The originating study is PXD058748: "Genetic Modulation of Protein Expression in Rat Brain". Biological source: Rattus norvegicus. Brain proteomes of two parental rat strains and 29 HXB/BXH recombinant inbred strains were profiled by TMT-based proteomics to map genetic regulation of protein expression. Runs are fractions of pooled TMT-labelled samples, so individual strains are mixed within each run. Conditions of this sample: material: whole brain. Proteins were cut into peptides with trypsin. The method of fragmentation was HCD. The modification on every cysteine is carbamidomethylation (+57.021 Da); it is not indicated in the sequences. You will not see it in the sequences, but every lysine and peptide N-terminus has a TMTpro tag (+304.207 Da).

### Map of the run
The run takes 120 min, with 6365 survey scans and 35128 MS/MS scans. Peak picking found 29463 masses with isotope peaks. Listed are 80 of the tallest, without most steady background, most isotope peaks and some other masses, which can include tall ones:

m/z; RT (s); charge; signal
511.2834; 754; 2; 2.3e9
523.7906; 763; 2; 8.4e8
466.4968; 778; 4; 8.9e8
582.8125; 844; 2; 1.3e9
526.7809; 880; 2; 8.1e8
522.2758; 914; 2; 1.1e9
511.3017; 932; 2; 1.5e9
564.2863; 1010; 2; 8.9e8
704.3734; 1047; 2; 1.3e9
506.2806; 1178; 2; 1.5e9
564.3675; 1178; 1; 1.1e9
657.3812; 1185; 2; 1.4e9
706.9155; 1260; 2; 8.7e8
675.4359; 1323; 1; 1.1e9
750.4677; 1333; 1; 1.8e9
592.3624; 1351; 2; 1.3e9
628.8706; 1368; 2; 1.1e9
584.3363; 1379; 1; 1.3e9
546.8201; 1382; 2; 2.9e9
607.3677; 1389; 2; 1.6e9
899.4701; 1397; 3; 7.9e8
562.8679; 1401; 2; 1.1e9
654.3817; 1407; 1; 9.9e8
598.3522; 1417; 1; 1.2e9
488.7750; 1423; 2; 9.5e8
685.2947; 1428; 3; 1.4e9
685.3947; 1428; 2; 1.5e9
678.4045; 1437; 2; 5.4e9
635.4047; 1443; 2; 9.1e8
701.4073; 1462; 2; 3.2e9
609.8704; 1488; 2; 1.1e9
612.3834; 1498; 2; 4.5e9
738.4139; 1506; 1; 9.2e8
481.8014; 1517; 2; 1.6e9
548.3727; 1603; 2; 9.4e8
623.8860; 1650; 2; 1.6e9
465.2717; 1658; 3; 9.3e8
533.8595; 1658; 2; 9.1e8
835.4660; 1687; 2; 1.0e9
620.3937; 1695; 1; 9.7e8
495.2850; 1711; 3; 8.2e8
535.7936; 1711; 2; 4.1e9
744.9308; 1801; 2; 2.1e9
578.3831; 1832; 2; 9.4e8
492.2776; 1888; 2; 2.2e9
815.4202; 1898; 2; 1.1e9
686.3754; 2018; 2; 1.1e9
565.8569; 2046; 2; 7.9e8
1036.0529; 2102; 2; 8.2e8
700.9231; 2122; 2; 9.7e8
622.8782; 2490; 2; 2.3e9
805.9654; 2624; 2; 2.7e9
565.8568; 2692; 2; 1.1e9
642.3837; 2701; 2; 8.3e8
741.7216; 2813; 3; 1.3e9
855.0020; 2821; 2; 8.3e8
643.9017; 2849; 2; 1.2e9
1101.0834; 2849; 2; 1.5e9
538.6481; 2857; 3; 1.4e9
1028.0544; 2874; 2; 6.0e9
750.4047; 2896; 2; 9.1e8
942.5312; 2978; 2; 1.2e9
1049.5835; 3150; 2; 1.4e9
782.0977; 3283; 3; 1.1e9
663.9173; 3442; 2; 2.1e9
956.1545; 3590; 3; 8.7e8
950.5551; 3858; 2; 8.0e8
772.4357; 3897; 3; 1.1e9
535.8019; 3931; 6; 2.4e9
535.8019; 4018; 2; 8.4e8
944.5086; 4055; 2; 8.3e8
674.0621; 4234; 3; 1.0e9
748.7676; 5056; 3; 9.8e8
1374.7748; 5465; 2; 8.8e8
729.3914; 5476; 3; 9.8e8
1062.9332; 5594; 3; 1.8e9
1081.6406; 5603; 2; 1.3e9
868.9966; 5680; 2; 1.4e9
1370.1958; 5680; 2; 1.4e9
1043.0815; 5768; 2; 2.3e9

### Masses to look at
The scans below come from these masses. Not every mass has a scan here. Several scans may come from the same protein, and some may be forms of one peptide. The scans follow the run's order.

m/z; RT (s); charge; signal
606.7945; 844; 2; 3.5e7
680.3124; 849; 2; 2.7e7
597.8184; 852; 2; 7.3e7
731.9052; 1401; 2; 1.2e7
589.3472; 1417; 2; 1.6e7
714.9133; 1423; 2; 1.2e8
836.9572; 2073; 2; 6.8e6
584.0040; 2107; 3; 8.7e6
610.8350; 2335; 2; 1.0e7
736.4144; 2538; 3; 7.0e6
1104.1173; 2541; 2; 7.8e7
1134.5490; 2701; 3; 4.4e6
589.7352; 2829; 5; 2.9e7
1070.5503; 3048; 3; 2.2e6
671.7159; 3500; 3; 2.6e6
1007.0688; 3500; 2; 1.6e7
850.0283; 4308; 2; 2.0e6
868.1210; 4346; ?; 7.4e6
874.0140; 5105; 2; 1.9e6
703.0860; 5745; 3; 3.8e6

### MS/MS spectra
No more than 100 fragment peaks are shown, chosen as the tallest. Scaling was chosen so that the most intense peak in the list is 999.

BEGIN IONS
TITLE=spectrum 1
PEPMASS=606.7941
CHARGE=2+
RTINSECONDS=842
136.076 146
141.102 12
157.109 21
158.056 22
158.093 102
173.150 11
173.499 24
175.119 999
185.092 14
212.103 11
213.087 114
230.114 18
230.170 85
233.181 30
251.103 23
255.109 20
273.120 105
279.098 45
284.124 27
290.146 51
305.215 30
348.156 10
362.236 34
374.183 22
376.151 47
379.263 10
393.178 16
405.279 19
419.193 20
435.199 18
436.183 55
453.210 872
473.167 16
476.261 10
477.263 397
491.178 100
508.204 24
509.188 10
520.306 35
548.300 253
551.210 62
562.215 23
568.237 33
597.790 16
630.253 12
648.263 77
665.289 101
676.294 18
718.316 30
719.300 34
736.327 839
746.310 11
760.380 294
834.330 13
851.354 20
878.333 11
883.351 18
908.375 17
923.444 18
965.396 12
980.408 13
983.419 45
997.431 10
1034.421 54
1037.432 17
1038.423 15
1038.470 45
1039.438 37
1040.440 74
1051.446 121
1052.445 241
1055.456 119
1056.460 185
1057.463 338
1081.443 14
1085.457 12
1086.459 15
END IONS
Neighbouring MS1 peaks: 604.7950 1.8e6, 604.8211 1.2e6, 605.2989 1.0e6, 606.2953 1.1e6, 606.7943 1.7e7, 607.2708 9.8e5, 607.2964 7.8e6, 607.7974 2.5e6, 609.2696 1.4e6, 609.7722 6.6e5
Assigned peaks:
- 175.12: y1
- 290.15: y2
- 453.21: y3
- 568.24: y4
- 665.29: y5
- 736.33: y6
- 851.35: y7
- 362.24: b1
- 477.26: b2
- 548.30: b3
- 760.38: b5
- 923.44: b6
- 1038.47: b7
- 157.11: y1-H2O
- 158.09: y1-NH3
- 273.12: y2-NH3
- 435.20: y3-H2O
- 436.18: y3-NH3
- 551.21: y4-NH3
- 648.26: y5-NH3
- 718.32: y6-H2O
- 719.30: y6-NH3
- 834.33: y7-NH3
- 520.31: a3
- 597.79: p-H2O(2+)
- 185.09: PD-CO internal
- 213.09: PD internal
- 251.10: DY-CO internal
- 279.10: DY internal
- 284.12: DAP internal
- 376.15: PDY internal
- 491.18: PDYD internal
- 136.08: Imm-Y
- 305.22: tag ion
Proposed sequence: GDAPDYDR
Chance of being right: 99%

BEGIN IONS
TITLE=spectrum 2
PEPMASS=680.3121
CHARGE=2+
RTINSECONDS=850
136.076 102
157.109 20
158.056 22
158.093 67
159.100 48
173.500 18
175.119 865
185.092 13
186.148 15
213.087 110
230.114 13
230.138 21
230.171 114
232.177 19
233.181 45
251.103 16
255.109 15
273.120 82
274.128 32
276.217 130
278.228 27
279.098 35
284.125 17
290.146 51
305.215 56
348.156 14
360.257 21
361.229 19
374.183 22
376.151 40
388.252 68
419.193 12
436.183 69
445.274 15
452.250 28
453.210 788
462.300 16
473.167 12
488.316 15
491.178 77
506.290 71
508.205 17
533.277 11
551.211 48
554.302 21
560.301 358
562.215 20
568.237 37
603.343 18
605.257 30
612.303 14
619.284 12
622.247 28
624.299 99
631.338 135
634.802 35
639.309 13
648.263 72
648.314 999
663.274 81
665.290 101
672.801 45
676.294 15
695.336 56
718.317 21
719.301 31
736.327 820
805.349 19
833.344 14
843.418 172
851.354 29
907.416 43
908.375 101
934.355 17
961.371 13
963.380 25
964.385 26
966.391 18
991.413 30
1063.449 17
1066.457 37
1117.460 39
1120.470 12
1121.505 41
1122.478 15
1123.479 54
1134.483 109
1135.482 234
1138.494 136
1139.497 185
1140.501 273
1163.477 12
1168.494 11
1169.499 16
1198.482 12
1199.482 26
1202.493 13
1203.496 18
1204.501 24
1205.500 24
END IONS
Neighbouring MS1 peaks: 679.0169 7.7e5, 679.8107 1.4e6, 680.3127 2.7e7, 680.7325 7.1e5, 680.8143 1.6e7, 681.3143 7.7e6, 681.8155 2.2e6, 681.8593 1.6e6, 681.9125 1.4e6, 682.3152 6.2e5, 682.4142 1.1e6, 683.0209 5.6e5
Compared with scan 1, this peptide measures about 147.04 Da heavier. Recurring here: scan 1's y1, y2, y3, y4, y5, y6 and y7. Moved by the same mass: scan 1's b2 to 624.30 (b3 here), b3 to 695.34 (b4 here), b5 to 907.42 (b6 here).
Assigned peaks:
- 175.12: y1
- 290.15: y2
- 453.21: y3
- 568.24: y4
- 665.29: y5
- 736.33: y6
- 851.35: y7
- 908.38: y8
- 452.25: b1
- 624.30: b3
- 695.34: b4
- 907.42: b6
- 157.11: y1-H2O
- 158.09: y1-NH3
- 273.12: y2-NH3
- 436.18: y3-NH3
- 551.21: y4-NH3
- 648.26: y5-NH3
- 718.32: y6-H2O
- 719.30: y6-NH3
- 833.34: y7-H2O
- 445.27: b2-CH4SO
- 560.30: b3-CH4SO
- 631.34: b4-CH4SO
- 843.42: b6-CH4SO
- 1121.51: b8-CH4SO
- 648.31: p-CH4SO(2+)
- 185.09: PD-CO internal
- 213.09: PD internal
- 251.10: DY-CO internal
- 279.10: DY internal
- 284.13: DAP internal
- 376.15: PDY internal
- 491.18: PDYD internal
- 136.08: Imm-Y
- 305.22: tag ion
Proposed sequence: M[Oxidation]GDAPDYDR
Chance of being right: 99%

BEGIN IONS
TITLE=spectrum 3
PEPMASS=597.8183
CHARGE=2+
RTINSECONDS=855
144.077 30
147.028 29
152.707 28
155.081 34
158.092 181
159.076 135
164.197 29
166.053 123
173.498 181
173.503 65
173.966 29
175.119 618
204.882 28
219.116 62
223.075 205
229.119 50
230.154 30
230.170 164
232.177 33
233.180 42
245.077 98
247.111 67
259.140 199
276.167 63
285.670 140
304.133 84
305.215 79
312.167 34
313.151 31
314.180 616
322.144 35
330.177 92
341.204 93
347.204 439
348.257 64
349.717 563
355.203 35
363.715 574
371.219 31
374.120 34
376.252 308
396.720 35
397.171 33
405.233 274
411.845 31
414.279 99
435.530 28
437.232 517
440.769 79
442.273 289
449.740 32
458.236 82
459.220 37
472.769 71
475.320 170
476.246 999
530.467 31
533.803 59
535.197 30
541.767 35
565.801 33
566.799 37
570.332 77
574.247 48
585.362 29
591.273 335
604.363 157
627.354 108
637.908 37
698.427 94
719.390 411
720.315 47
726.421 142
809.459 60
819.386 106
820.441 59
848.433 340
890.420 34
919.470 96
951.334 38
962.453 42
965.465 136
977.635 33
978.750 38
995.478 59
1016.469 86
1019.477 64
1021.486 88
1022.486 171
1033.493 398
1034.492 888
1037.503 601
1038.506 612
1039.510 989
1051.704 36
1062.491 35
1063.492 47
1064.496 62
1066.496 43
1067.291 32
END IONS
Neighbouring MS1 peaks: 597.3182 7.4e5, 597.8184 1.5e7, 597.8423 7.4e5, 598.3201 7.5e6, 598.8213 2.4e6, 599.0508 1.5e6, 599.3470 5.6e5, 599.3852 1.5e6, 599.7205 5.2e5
Assigned peaks:
- 175.12: y1
- 276.17: y2
- 347.20: y3
- 476.25: y4
- 591.27: y5
- 720.32: y6
- 819.39: y7
- 376.25: b1
- 475.32: b2
- 604.36: b3
- 719.39: b4
- 848.43: b5
- 919.47: b6
- 158.09: y1-NH3
- 259.14: y2-NH3
- 330.18: y3-NH3
- 458.24: y4-H2O
- 459.22: y4-NH3
- 574.25: y5-NH3
- 348.26: a1
- 820.44: a5
- 374.12: EDE internal
- 305.22: tag ion
Proposed sequence: AVEDEATR
Chance of being right: 99%

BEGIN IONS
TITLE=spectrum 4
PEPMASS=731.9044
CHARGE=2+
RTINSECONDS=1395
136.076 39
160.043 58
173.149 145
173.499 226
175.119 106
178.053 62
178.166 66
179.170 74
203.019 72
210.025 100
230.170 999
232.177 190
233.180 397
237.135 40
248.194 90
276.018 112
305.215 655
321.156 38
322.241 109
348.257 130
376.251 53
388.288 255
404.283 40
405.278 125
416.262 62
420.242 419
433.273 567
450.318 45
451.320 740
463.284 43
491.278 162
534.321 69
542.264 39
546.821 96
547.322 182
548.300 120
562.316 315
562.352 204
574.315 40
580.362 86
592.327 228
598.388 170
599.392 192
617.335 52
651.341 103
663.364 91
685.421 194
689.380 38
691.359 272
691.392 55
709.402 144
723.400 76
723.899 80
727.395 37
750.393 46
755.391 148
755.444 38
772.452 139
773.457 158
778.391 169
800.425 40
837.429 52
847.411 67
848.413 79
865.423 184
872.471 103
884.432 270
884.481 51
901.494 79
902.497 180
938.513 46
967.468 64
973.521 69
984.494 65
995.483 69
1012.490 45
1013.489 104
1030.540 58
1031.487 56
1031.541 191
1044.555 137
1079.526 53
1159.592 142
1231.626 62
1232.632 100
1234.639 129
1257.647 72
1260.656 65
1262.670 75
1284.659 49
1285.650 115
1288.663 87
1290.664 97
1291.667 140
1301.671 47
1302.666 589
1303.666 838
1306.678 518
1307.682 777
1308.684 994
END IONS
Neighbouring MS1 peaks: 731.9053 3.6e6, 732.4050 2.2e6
Assigned peaks:
- 451.32: y1
- 598.39: y2
- 685.42: y3
- 772.45: y4
- 901.49: y5
- 1030.54: y6
- 433.27: b1
- 562.32: b2
- 691.36: b3
- 778.39: b4
- 865.42: b5
- 1012.49: b6
- 847.41: b5-H2O
- 405.28: a1
- 534.32: a2
- 663.36: a3
- 750.39: a4
- 837.43: a5
- 984.49: a6
- 305.22: tag ion
Proposed sequence: QEESSFK
Chance of being right: 99%

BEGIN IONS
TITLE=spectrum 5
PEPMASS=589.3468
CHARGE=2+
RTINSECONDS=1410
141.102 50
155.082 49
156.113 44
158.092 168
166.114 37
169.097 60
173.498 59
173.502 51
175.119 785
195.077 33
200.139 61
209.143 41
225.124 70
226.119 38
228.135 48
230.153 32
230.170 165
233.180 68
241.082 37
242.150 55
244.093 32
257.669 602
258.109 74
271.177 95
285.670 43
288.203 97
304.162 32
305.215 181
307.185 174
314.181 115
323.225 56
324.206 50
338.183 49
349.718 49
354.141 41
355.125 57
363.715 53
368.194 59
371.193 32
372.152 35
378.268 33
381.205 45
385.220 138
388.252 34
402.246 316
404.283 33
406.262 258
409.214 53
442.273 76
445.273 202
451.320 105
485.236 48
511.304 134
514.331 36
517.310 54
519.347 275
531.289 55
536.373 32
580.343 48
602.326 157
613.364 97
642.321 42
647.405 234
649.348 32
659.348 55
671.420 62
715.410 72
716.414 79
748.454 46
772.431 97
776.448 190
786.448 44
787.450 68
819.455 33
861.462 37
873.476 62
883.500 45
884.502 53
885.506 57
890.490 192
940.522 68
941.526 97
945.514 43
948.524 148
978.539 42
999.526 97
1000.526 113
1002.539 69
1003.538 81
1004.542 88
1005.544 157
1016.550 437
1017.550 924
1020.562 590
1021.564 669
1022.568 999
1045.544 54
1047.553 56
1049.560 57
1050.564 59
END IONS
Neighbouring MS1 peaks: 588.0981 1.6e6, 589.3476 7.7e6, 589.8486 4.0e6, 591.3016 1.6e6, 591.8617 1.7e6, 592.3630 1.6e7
Assigned peaks:
- 175.12: y1
- 288.20: y2
- 402.25: y3
- 531.29: y4
- 659.35: y5
- 772.43: y6
- 406.26: b1
- 519.35: b2
- 647.41: b3
- 776.45: b4
- 890.49: b5
- 158.09: y1-NH3
- 271.18: y2-NH3
- 385.22: y3-NH3
- 642.32: y5-NH3
- 378.27: a1
- 748.45: a4
- 580.34: p-H2O(2+)
- 354.14: QEN-H2O internal
- 371.19: LQE internal
- 372.15: QEN internal
- 485.24: LQEN internal
- 305.22: tag ion
Proposed sequence: TLQENLR
Chance of being right: 99%

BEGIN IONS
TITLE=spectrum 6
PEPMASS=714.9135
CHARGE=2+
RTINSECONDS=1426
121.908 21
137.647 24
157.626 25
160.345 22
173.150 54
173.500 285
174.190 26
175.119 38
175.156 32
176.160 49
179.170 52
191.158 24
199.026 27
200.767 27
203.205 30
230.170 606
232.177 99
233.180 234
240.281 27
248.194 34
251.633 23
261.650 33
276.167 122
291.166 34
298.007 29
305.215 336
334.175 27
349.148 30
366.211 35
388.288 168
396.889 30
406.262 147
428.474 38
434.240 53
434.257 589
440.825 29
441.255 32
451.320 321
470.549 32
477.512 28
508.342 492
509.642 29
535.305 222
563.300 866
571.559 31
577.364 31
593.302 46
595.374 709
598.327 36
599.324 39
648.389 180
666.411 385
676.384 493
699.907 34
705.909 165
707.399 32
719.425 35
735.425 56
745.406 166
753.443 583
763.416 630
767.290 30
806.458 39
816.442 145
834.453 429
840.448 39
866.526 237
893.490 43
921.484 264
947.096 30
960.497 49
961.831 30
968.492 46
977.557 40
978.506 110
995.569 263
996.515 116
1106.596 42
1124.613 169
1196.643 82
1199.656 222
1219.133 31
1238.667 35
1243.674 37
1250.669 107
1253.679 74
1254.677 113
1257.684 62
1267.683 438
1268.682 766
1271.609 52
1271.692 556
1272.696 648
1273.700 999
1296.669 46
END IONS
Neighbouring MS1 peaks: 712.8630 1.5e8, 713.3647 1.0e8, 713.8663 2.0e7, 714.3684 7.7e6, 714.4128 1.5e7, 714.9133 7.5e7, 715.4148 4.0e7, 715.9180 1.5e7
Assigned peaks:
- 451.32: y1
- 508.34: y2
- 595.37: y3
- 666.41: y4
- 753.44: y5
- 866.53: y6
- 995.57: y7
- 434.26: b1
- 563.30: b2
- 676.38: b3
- 763.42: b4
- 834.45: b5
- 921.48: b6
- 978.51: b7
- 577.36: y3-H2O
- 735.43: y5-H2O
- 977.56: y7-H2O
- 745.41: b4-H2O
- 816.44: b5-H2O
- 960.50: b7-H2O
- 406.26: a1
- 535.31: a2
- 648.39: a3
- 806.46: a5
- 893.49: a6
- 705.91: p-H2O(2+)
- 305.22: tag ion
Proposed sequence: EELSASGK
Chance of being right: 99%

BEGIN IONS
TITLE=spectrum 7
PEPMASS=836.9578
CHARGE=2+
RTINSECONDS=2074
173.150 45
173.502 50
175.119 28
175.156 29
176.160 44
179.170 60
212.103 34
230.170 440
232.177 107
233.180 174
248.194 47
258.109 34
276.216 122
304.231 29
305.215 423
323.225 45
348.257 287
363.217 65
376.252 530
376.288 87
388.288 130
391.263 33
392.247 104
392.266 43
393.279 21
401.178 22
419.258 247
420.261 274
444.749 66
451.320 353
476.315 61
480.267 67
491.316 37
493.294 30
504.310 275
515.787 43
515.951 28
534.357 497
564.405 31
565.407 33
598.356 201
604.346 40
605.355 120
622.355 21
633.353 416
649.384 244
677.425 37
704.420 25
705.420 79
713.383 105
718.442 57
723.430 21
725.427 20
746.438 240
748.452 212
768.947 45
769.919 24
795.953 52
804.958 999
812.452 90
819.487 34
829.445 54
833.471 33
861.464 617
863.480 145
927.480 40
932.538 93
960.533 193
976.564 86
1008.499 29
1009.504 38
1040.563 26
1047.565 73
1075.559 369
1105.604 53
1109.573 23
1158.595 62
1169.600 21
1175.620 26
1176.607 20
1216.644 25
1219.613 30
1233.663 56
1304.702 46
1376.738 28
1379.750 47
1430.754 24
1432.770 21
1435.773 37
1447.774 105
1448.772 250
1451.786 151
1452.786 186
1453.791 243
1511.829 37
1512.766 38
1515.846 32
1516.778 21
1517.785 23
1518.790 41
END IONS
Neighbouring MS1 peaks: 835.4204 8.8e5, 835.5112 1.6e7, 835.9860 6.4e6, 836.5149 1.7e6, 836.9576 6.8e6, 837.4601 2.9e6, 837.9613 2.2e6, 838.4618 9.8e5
Assigned peaks:
- 451.32: y1
- 598.36: y2
- 713.38: y3
- 812.45: y4
- 927.48: y5
- 1040.56: y6
- 1169.60: y7
- 376.25: b1
- 504.31: b2
- 633.35: b3
- 746.44: b4
- 861.46: b5
- 960.53: b6
- 1075.56: b7
- 534.36: y2-CH4SO
- 649.38: y3-CH4SO
- 748.45: y4-CH4SO
- 863.48: y5-CH4SO
- 976.56: y6-CH4SO
- 1105.60: y7-CH4SO
- 1233.66: y8-CH4SO
- 1158.60: b8-CH4SO
- 348.26: a1
- 476.32: a2
- 605.36: a3
- 718.44: a4
- 833.47: a5
- 932.54: a6
- 1047.57: a7
- 804.96: p-CH4SO(2+)
- 305.22: tag ion
Proposed sequence: AQELDVDM[Oxidation]K
Chance of being right: 99%

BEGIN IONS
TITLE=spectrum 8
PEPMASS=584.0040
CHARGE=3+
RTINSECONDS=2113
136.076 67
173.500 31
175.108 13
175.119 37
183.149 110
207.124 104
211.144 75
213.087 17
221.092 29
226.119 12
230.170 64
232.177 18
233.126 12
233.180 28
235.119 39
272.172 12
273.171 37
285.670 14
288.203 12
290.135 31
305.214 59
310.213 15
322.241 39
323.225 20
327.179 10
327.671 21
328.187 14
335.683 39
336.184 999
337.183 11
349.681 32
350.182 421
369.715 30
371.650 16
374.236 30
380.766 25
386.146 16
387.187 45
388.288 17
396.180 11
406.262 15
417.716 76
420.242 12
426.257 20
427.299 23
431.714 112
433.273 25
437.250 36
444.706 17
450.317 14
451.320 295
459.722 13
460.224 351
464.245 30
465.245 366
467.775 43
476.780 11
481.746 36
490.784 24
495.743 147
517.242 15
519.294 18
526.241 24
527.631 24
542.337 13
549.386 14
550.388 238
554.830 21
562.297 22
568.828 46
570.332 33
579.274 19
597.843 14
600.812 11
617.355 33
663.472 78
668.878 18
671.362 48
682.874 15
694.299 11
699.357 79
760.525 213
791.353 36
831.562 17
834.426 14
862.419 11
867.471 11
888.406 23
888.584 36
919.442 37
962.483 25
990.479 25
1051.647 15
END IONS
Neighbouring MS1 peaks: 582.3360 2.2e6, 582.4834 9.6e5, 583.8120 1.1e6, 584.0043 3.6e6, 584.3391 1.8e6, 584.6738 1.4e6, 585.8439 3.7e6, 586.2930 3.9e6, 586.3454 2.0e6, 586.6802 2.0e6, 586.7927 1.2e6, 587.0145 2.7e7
Assigned peaks:
- 451.32: y1
- 550.39: y2
- 663.47: y3
- 760.53: y4
- 380.77: y4(2+)
- 831.56: y5
- 888.58: y6
- 1051.65: y7
- 465.25: b1
- 562.30: b2
- 699.36: b3
- 350.18: b3(2+)
- 862.42: b4
- 431.71: b4(2+)
- 919.44: b5
- 460.22: b5(2+)
- 990.48: b6
- 495.74: b6(2+)
- 600.81: b8(2+)
- 437.25: a1
- 671.36: a3
- 834.43: a4
- 962.48: a6
- 183.15: PL-CO internal
- 207.12: PH-CO internal
- 211.14: PL internal
- 221.09: YG internal
- 226.12: GAP internal
- 235.12: PH internal
- 310.21: PLV internal
- 526.24: PHYGA internal
- 136.08: Imm-Y
- 305.21: tag ion
Proposed sequence: CPHYGAPLVK
Chance of being right: 99%

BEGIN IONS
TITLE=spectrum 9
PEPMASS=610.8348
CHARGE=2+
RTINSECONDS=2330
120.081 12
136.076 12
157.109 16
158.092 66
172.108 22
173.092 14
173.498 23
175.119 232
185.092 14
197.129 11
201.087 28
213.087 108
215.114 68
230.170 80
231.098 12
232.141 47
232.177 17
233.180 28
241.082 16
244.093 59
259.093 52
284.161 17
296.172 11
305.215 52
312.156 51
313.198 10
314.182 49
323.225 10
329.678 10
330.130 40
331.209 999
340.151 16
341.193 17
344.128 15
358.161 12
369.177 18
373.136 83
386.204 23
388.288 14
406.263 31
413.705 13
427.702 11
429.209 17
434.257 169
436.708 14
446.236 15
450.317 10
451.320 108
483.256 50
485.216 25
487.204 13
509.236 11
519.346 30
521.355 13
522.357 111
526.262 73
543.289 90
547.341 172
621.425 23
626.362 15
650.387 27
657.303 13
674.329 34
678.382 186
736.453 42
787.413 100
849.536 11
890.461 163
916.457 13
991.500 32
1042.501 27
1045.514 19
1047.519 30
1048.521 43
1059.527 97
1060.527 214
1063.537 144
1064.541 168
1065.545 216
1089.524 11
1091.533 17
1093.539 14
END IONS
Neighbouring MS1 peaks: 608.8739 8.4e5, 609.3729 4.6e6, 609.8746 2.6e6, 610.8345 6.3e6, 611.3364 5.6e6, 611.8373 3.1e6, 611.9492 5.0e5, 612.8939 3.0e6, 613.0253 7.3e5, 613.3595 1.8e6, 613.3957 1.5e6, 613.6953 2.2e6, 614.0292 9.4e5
Assigned peaks:
- 175.12: y1
- 232.14: y2
- 331.21: y3
- 446.24: y4
- 543.29: y5
- 674.33: y6
- 787.41: y7
- 434.26: b1
- 547.34: b2
- 678.38: b3
- 890.46: b5
- 157.11: y1-H2O
- 158.09: y1-NH3
- 215.11: y2-NH3
- 313.20: y3-H2O
- 314.18: y3-NH3
- 429.21: y4-NH3
- 526.26: y5-NH3
- 657.30: y6-NH3
- 406.26: a1
- 519.35: a2
- 650.39: a3
- 185.09: PD-CO internal
- 213.09: PD internal
- 312.16: PDV internal
- 344.13: MPD internal
- 369.18: PDVG internal
- 305.22: tag ion
Proposed sequence: ELMPDVGR
Chance of being right: 99%

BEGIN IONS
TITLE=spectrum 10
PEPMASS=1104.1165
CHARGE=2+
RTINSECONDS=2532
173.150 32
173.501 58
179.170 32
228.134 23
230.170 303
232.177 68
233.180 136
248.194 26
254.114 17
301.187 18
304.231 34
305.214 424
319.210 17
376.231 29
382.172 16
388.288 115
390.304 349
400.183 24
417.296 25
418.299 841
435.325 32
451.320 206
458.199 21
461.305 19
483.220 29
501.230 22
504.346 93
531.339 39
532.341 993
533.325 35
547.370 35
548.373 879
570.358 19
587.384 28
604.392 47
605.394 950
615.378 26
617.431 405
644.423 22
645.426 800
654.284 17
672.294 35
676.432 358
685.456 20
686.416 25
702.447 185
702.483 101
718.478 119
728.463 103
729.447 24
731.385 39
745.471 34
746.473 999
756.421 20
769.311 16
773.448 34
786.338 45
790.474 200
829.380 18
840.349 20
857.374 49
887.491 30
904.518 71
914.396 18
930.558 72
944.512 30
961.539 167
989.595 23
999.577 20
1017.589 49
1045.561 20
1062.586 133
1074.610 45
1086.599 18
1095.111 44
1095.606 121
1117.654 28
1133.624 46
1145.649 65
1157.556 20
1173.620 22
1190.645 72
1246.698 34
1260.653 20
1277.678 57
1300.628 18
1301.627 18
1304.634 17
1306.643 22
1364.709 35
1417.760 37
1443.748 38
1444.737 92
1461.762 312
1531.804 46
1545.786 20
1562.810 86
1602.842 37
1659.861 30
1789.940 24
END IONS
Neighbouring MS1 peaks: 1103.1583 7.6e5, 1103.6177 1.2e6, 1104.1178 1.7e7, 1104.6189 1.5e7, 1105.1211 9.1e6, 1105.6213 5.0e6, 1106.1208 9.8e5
Assigned peaks:
- 451.32: y1
- 548.37: y2
- 605.39: y3
- 676.43: y4
- 790.47: y5
- 904.52: y6
- 961.54: y7
- 1062.59: y8
- 1133.62: y9
- 1190.65: y10
- 1277.68: y11
- 1364.71: y12
- 1461.76: y13
- 731.39: y13(2+)
- 1562.81: y14
- 1789.94: y16
- 418.30: b1
- 532.34: b2
- 645.43: b3
- 746.47: b4
- 930.56: b6
- 1017.59: b7
- 1074.61: b8
- 1145.65: b9
- 1246.70: b10
- 1417.76: b12
- 1531.80: b13
- 1602.84: b14
- 1659.86: b15
- 587.38: y3-H2O
- 773.45: y5-NH3
- 887.49: y6-NH3
- 944.51: y7-NH3
- 1045.56: y8-NH3
- 1173.62: y10-NH3
- 1260.65: y11-NH3
- 1443.75: y13-H2O
- 1444.74: y13-NH3
- 1545.79: y14-NH3
- 728.46: b4-H2O
- 729.45: b4-NH3
- 999.58: b7-H2O
- 390.30: a1
- 504.35: a2
- 617.43: a3
- 718.48: a4
- 989.60: a7
- 1117.65: a9
- 1095.11: p-H2O(2+)
- 1095.61: p-NH3(2+)
- 228.13: NI internal
- 400.18: PSSGA internal
- 501.23: PSSGAT internal
- 305.21: tag ion
Proposed sequence: LNITPSSGATGNNAGPK
Chance of being right: 99%

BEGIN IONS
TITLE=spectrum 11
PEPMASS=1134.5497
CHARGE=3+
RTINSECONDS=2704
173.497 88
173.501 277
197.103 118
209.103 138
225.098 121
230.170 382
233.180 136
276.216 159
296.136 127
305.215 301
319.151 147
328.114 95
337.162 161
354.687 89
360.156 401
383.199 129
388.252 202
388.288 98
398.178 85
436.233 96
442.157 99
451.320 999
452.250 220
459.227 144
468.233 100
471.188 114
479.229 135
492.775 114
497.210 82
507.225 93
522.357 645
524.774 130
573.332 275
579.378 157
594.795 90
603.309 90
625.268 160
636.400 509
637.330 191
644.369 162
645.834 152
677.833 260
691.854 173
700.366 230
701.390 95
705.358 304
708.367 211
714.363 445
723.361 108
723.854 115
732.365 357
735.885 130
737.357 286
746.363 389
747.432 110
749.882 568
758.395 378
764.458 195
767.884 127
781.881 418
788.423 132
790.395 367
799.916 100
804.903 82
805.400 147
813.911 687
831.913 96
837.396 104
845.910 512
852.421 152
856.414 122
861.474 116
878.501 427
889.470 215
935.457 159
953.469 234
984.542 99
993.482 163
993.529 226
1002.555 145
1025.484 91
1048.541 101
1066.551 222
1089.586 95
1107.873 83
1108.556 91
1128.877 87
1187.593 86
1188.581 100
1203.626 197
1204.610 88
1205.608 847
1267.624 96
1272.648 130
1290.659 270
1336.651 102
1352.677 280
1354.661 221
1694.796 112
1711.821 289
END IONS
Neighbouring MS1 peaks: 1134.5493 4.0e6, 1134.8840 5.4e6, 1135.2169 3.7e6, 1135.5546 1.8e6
Assigned peaks:
- 451.32: y1
- 522.36: y2
- 636.40: y3
- 764.46: y4
- 878.50: y5
- 993.53: y6
- 1108.56: y7
- 1205.61: y8
- 603.31: y8(2+)
- 1352.68: y9
- 1711.82: y12
- 856.41: y12(2+)
- 452.25: b1
- 637.33: b3
- 708.37: b4
- 852.42: b6
- 953.47: b7
- 1066.55: b8
- 1267.62: b10
- 1354.66: b11
- 746.36: b12(2+)
- 781.88: b13(2+)
- 845.91: b14(2+)
- 1025.48: b17(2+)
- 747.43: y4-NH3
- 861.47: y5-NH3
- 1187.59: y8-H2O
- 1188.58: y8-NH3
- 594.80: y8-NH3(2+)
- 1694.80: y12-NH3
- 573.33: b3-CH4SO
- 644.37: b4-CH4SO
- 701.39: b5-CH4SO
- 788.42: b6-CH4SO
- 889.47: b7-CH4SO
- 935.46: b7-H2O
- 1002.56: b8-CH4SO
- 1048.54: b8-H2O
- 1089.59: b9-CH4SO
- 1203.63: b10-CH4SO
- 1290.66: b11-CH4SO
- 1336.65: b11-H2O
- 737.36: b12-H2O(2+)
- 837.40: b14-NH3(2+)
- 1128.88: p-NH3(3+)
- 197.10: SH-CO internal
- 209.10: HA internal
- 225.10: SH internal
- 296.14: SHA internal
- 328.11: PDD internal
- 337.16: HAQ internal
- 360.16: PFD internal
- 442.16: PDDN internal
- 507.23: PFDF internal
- 305.22: tag ion
Proposed sequence: M[Oxidation]GQAGSTISNSHAQPFDFPDDNQNAK
Chance of being right: 99%

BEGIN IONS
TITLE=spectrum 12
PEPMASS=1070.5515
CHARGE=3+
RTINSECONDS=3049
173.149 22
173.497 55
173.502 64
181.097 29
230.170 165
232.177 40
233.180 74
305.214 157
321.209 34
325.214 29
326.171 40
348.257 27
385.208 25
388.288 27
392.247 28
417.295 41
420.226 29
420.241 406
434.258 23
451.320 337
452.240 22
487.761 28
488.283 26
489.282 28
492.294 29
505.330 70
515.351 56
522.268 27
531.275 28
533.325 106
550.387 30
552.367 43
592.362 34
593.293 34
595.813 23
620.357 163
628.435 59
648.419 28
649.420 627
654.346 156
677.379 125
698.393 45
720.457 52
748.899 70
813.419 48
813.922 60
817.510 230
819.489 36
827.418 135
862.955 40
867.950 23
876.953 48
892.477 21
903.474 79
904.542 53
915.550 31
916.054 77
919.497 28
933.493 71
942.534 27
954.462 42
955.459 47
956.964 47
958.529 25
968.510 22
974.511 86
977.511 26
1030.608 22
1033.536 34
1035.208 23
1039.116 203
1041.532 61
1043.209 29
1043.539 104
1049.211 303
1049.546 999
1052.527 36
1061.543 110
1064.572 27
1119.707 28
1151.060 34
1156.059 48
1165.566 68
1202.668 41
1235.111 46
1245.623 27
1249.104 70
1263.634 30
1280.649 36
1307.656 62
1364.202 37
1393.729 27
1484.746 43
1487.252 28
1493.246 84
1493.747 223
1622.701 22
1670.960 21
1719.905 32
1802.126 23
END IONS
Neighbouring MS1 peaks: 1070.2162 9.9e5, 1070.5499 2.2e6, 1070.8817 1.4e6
Assigned peaks:
- 451.32: y1
- 552.37: y2
- 649.42: y3
- 325.21: y3(2+)
- 720.46: y4
- 817.51: y5
- 904.54: y6
- 1064.57: y7
- 1280.65: y9
- 1393.73: y10
- 420.24: b1
- 533.33: b2
- 620.36: b3
- 677.38: b4
- 903.47: b6
- 974.51: b7
- 1061.54: b8
- 1245.62: b10
- 1043.54: b8-H2O
- 392.25: a1
- 505.33: a2
- 592.36: a3
- 1049.21: p-CH4SO(3+)
- 326.17: PEV internal
- 305.21: tag ion
- 1049.55: p-CH4SO(3+) M+1
Proposed sequence: DLSGPEASPSVM[Oxidation]PEVLSECSPAPTK
Chance of being right: 90%

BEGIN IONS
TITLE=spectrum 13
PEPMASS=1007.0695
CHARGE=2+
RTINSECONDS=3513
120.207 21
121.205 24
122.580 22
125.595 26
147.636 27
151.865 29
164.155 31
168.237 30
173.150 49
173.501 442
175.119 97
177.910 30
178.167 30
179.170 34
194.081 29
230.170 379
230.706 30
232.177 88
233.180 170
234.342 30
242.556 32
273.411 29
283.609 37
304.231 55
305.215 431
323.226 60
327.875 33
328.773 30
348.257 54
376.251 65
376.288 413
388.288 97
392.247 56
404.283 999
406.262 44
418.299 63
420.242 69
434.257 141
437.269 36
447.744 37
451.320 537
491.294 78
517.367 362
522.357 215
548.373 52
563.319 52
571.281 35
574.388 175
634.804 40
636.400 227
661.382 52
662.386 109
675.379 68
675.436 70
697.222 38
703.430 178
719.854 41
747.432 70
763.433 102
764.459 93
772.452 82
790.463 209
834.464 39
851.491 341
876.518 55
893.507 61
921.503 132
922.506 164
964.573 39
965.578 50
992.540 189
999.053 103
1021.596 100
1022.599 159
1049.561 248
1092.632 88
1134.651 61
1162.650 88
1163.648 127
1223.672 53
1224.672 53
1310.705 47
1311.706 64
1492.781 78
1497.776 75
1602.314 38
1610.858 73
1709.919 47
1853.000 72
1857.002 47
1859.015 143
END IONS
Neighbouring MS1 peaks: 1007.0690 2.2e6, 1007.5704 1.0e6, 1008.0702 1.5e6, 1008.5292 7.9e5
Assigned peaks:
- 451.32: y1
- 522.36: y2
- 636.40: y3
- 764.46: y4
- 851.49: y5
- 964.57: y6
- 1021.60: y7
- 1092.63: y8
- 1223.67: y9
- 1310.71: y10
- 404.28: b1
- 517.37: b2
- 574.39: b3
- 703.43: b4
- 790.46: b5
- 921.50: b6
- 992.54: b7
- 1049.56: b8
- 1162.65: b9
- 747.43: y4-NH3
- 834.46: y5-NH3
- 772.45: b5-H2O
- 376.29: a1
- 675.44: a4
- 893.51: a6
- 1134.65: a9
- 305.22: tag ion
- 1163.65: b9 M+1
- 1224.67: y9 M+1
- 1311.71: y10 M+1
Proposed sequence: VLGESMAGISQNAK
Chance of being right: 99%

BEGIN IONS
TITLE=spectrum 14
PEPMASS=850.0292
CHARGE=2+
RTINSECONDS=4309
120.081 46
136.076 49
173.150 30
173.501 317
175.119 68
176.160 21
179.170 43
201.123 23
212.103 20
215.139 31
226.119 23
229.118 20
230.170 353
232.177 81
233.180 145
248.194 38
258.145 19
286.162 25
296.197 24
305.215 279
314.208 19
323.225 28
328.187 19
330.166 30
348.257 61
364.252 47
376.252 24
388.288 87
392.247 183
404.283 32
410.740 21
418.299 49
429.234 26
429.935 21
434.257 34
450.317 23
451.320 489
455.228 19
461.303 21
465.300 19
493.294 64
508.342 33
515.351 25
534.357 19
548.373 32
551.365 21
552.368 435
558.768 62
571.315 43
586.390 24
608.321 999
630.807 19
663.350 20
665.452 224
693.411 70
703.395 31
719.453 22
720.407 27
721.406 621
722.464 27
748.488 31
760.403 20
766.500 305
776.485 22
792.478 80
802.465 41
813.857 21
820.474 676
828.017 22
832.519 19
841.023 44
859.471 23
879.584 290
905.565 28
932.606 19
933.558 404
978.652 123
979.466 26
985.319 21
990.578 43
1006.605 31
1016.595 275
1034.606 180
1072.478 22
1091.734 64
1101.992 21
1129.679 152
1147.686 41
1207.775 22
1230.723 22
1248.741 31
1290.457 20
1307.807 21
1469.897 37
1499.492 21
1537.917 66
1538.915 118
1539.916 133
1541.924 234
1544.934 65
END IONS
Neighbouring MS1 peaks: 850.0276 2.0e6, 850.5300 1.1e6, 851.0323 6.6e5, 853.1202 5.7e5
Assigned peaks:
- 451.32: y1
- 552.37: y2
- 665.45: y3
- 766.50: y4
- 879.58: y5
- 978.65: y6
- 1091.73: y7
- 608.32: b3
- 721.41: b4
- 820.47: b5
- 933.56: b6
- 1034.61: b7
- 1147.69: b8
- 1248.74: b9
- 534.36: y2-H2O
- 748.49: y4-H2O
- 703.40: b4-H2O
- 802.47: b5-H2O
- 1016.60: b7-H2O
- 1129.68: b8-H2O
- 1230.72: b9-H2O
- 493.29: a2
- 693.41: a4
- 792.48: a5
- 905.57: a6
- 1006.61: a7
- 841.02: p-H2O(2+)
- 201.12: SL internal
- 215.14: LT internal
- 296.20: VLT-H2O internal
- 314.21: VLT internal
- 305.22: tag ion
Proposed sequence: TDSLVLTLTK
Chance of being right: 75%
Also possible: other, probability 25%

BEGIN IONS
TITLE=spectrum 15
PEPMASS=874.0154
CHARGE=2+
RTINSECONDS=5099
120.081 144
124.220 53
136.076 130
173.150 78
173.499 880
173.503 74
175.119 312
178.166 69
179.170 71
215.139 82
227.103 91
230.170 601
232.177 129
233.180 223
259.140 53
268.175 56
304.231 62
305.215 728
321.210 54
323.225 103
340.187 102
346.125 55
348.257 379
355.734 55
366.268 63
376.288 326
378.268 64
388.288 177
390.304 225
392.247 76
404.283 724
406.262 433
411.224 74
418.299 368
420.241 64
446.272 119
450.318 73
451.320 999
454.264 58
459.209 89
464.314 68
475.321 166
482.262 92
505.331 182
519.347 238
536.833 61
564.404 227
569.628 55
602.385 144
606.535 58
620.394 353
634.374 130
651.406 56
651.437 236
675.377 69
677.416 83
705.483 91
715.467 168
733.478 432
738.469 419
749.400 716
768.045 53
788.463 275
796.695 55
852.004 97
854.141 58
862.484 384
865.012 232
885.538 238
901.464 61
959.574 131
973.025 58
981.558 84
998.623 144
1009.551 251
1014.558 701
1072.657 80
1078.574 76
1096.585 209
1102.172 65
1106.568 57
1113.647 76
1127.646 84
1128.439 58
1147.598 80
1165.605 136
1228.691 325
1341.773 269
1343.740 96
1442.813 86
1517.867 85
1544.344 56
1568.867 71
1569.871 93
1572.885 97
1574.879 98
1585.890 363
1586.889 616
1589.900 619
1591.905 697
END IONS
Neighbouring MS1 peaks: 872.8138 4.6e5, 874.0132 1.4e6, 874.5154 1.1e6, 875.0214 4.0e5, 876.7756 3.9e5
Assigned peaks:
- 451.32: y1
- 564.40: y2
- 651.44: y3
- 738.47: y4
- 885.54: y5
- 998.62: y6
- 1113.65: y7
- 1343.74: y9
- 404.28: b1
- 505.33: b2
- 634.37: b3
- 749.40: b4
- 862.48: b5
- 1009.55: b6
- 1096.59: b7
- 1078.57: b7-H2O
- 1165.61: b8-H2O
- 376.29: a1
- 981.56: a6
- 865.01: p-H2O(2+)
- 346.13: TED internal
- 459.21: TEDL internal
- 120.08: Imm-F
- 305.22: tag ion
Proposed sequence: VTEDLFSSLK
Chance of being right: 90%

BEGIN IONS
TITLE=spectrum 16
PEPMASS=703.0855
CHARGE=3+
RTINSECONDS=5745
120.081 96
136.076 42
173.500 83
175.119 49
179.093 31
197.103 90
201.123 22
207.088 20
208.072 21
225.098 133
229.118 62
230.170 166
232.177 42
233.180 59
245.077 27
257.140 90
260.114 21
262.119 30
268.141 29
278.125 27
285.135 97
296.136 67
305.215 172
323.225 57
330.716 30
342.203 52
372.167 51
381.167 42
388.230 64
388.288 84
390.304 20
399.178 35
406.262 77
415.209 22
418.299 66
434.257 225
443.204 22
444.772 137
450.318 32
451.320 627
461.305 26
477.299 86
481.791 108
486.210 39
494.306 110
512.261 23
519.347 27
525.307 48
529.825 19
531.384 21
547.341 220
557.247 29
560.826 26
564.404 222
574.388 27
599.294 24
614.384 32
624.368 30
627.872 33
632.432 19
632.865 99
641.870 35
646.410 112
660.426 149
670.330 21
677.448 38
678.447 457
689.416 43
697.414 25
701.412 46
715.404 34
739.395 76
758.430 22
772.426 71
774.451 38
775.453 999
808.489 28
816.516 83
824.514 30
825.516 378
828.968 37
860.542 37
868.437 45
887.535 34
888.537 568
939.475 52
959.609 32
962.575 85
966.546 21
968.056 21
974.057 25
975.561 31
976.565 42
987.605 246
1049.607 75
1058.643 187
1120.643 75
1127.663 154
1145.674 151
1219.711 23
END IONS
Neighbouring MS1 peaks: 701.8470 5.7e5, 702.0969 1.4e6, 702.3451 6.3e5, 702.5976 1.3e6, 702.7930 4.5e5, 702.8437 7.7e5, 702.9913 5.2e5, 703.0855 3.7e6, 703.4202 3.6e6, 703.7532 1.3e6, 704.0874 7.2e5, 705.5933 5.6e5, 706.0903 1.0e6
Assigned peaks:
- 451.32: y1
- 564.40: y2
- 678.45: y3
- 825.52: y4
- 962.58: y5
- 481.79: y5(2+)
- 1049.61: y6
- 525.31: y6(2+)
- 1120.64: y7
- 560.83: y7(2+)
- 1219.71: y8
- 434.26: b1
- 547.34: b2
- 660.43: b3
- 775.45: b4
- 888.54: b5
- 987.61: b6
- 1058.64: b7
- 1145.67: b8
- 641.87: b9(2+)
- 715.40: b10(2+)
- 772.43: b11(2+)
- 828.97: b12(2+)
- 808.49: y4-NH3
- 1127.66: b8-H2O
- 632.87: b9-H2O(2+)
- 406.26: a1
- 519.35: a2
- 632.43: a3
- 860.54: a5
- 959.61: a6
- 697.41: p-NH3(3+)
- 197.10: SH-CO internal
- 201.12: LD-CO internal
- 207.09: SH-H2O internal
- 225.10: SH internal
- 229.12: LD internal
- 257.14: HF-CO internal
- 262.12: FN internal
- 278.13: ASH-H2O internal
- 285.14: HF internal
- 296.14: ASH internal
- 342.20: LLD internal
- 372.17: SHF internal
- 399.18: HFN internal
- 443.20: ASHF internal
- 486.21: SHFN internal
- 512.26: HFNL internal
- 120.08: Imm-F
- 305.22: tag ion
Proposed sequence: ELLDLVASHFNLK
Chance of being right: 99%

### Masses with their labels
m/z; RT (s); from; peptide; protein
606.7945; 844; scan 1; GDAPDYDR; Gstm2 (or a close relative)
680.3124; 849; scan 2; M[Oxidation]GDAPDYDR; Gstm2 (or a close relative)
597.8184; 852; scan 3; AVEDEATR; Tln2
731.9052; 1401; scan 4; QEESSFK; Wnk1
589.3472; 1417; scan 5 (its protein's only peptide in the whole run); TLQENLR; Kif17 (rests on one peptide)
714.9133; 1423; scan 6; EELSASGK; Aifm3
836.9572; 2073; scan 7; AQELDVDM[Oxidation]K; Ndufs8
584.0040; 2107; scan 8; CPHYGAPLVK; Aifm3
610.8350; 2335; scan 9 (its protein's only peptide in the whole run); ELMPDVGR; Herc4 (rests on one peptide)
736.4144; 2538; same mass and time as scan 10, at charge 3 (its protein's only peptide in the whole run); LNITPSSGATGNNAGPK; Ndrg1 (rests on one peptide)
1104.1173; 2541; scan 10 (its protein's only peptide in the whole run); LNITPSSGATGNNAGPK; Ndrg1 (rests on one peptide)
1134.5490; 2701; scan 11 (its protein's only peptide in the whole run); M[Oxidation]GQAGSTISNSHAQPFDFPDDNQNAK; Gja1 (rests on one peptide)
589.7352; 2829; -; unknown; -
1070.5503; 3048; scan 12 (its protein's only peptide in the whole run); DLSGPEASPSVM[Oxidation]PEVLSECSPAPTK; Zfyve27 (rests on one peptide)
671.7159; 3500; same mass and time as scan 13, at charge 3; VLGESMAGISQNAK; Tln2
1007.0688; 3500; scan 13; VLGESMAGISQNAK; Tln2
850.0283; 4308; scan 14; TDSLVLTLTK (uncertain); -
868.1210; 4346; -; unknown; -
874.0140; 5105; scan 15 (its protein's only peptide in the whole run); VTEDLFSSLK; Nckap1l (rests on one peptide)
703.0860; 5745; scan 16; ELLDLVASHFNLK; Frmd4a

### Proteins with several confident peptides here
- Scans 1 and 2: 2 peptides of Glutathione S-transferase Mu 2 (Gstm2, P08010). These scans cover residues 35-43 of its 218 residues. Each could also come from a close relative.
- Scans 3 and 13: 2 peptides of Talin 2 (Tln2, D3ZA84). These scans cover residues 1406-1419 and 2137-2144 of its 2559 residues.
- Scans 6 and 8: 2 peptides of Apoptosis-inducing factor 3 (Aifm3, D3ZF03). These scans cover residues 27-34 and 109-118 of its 604 residues.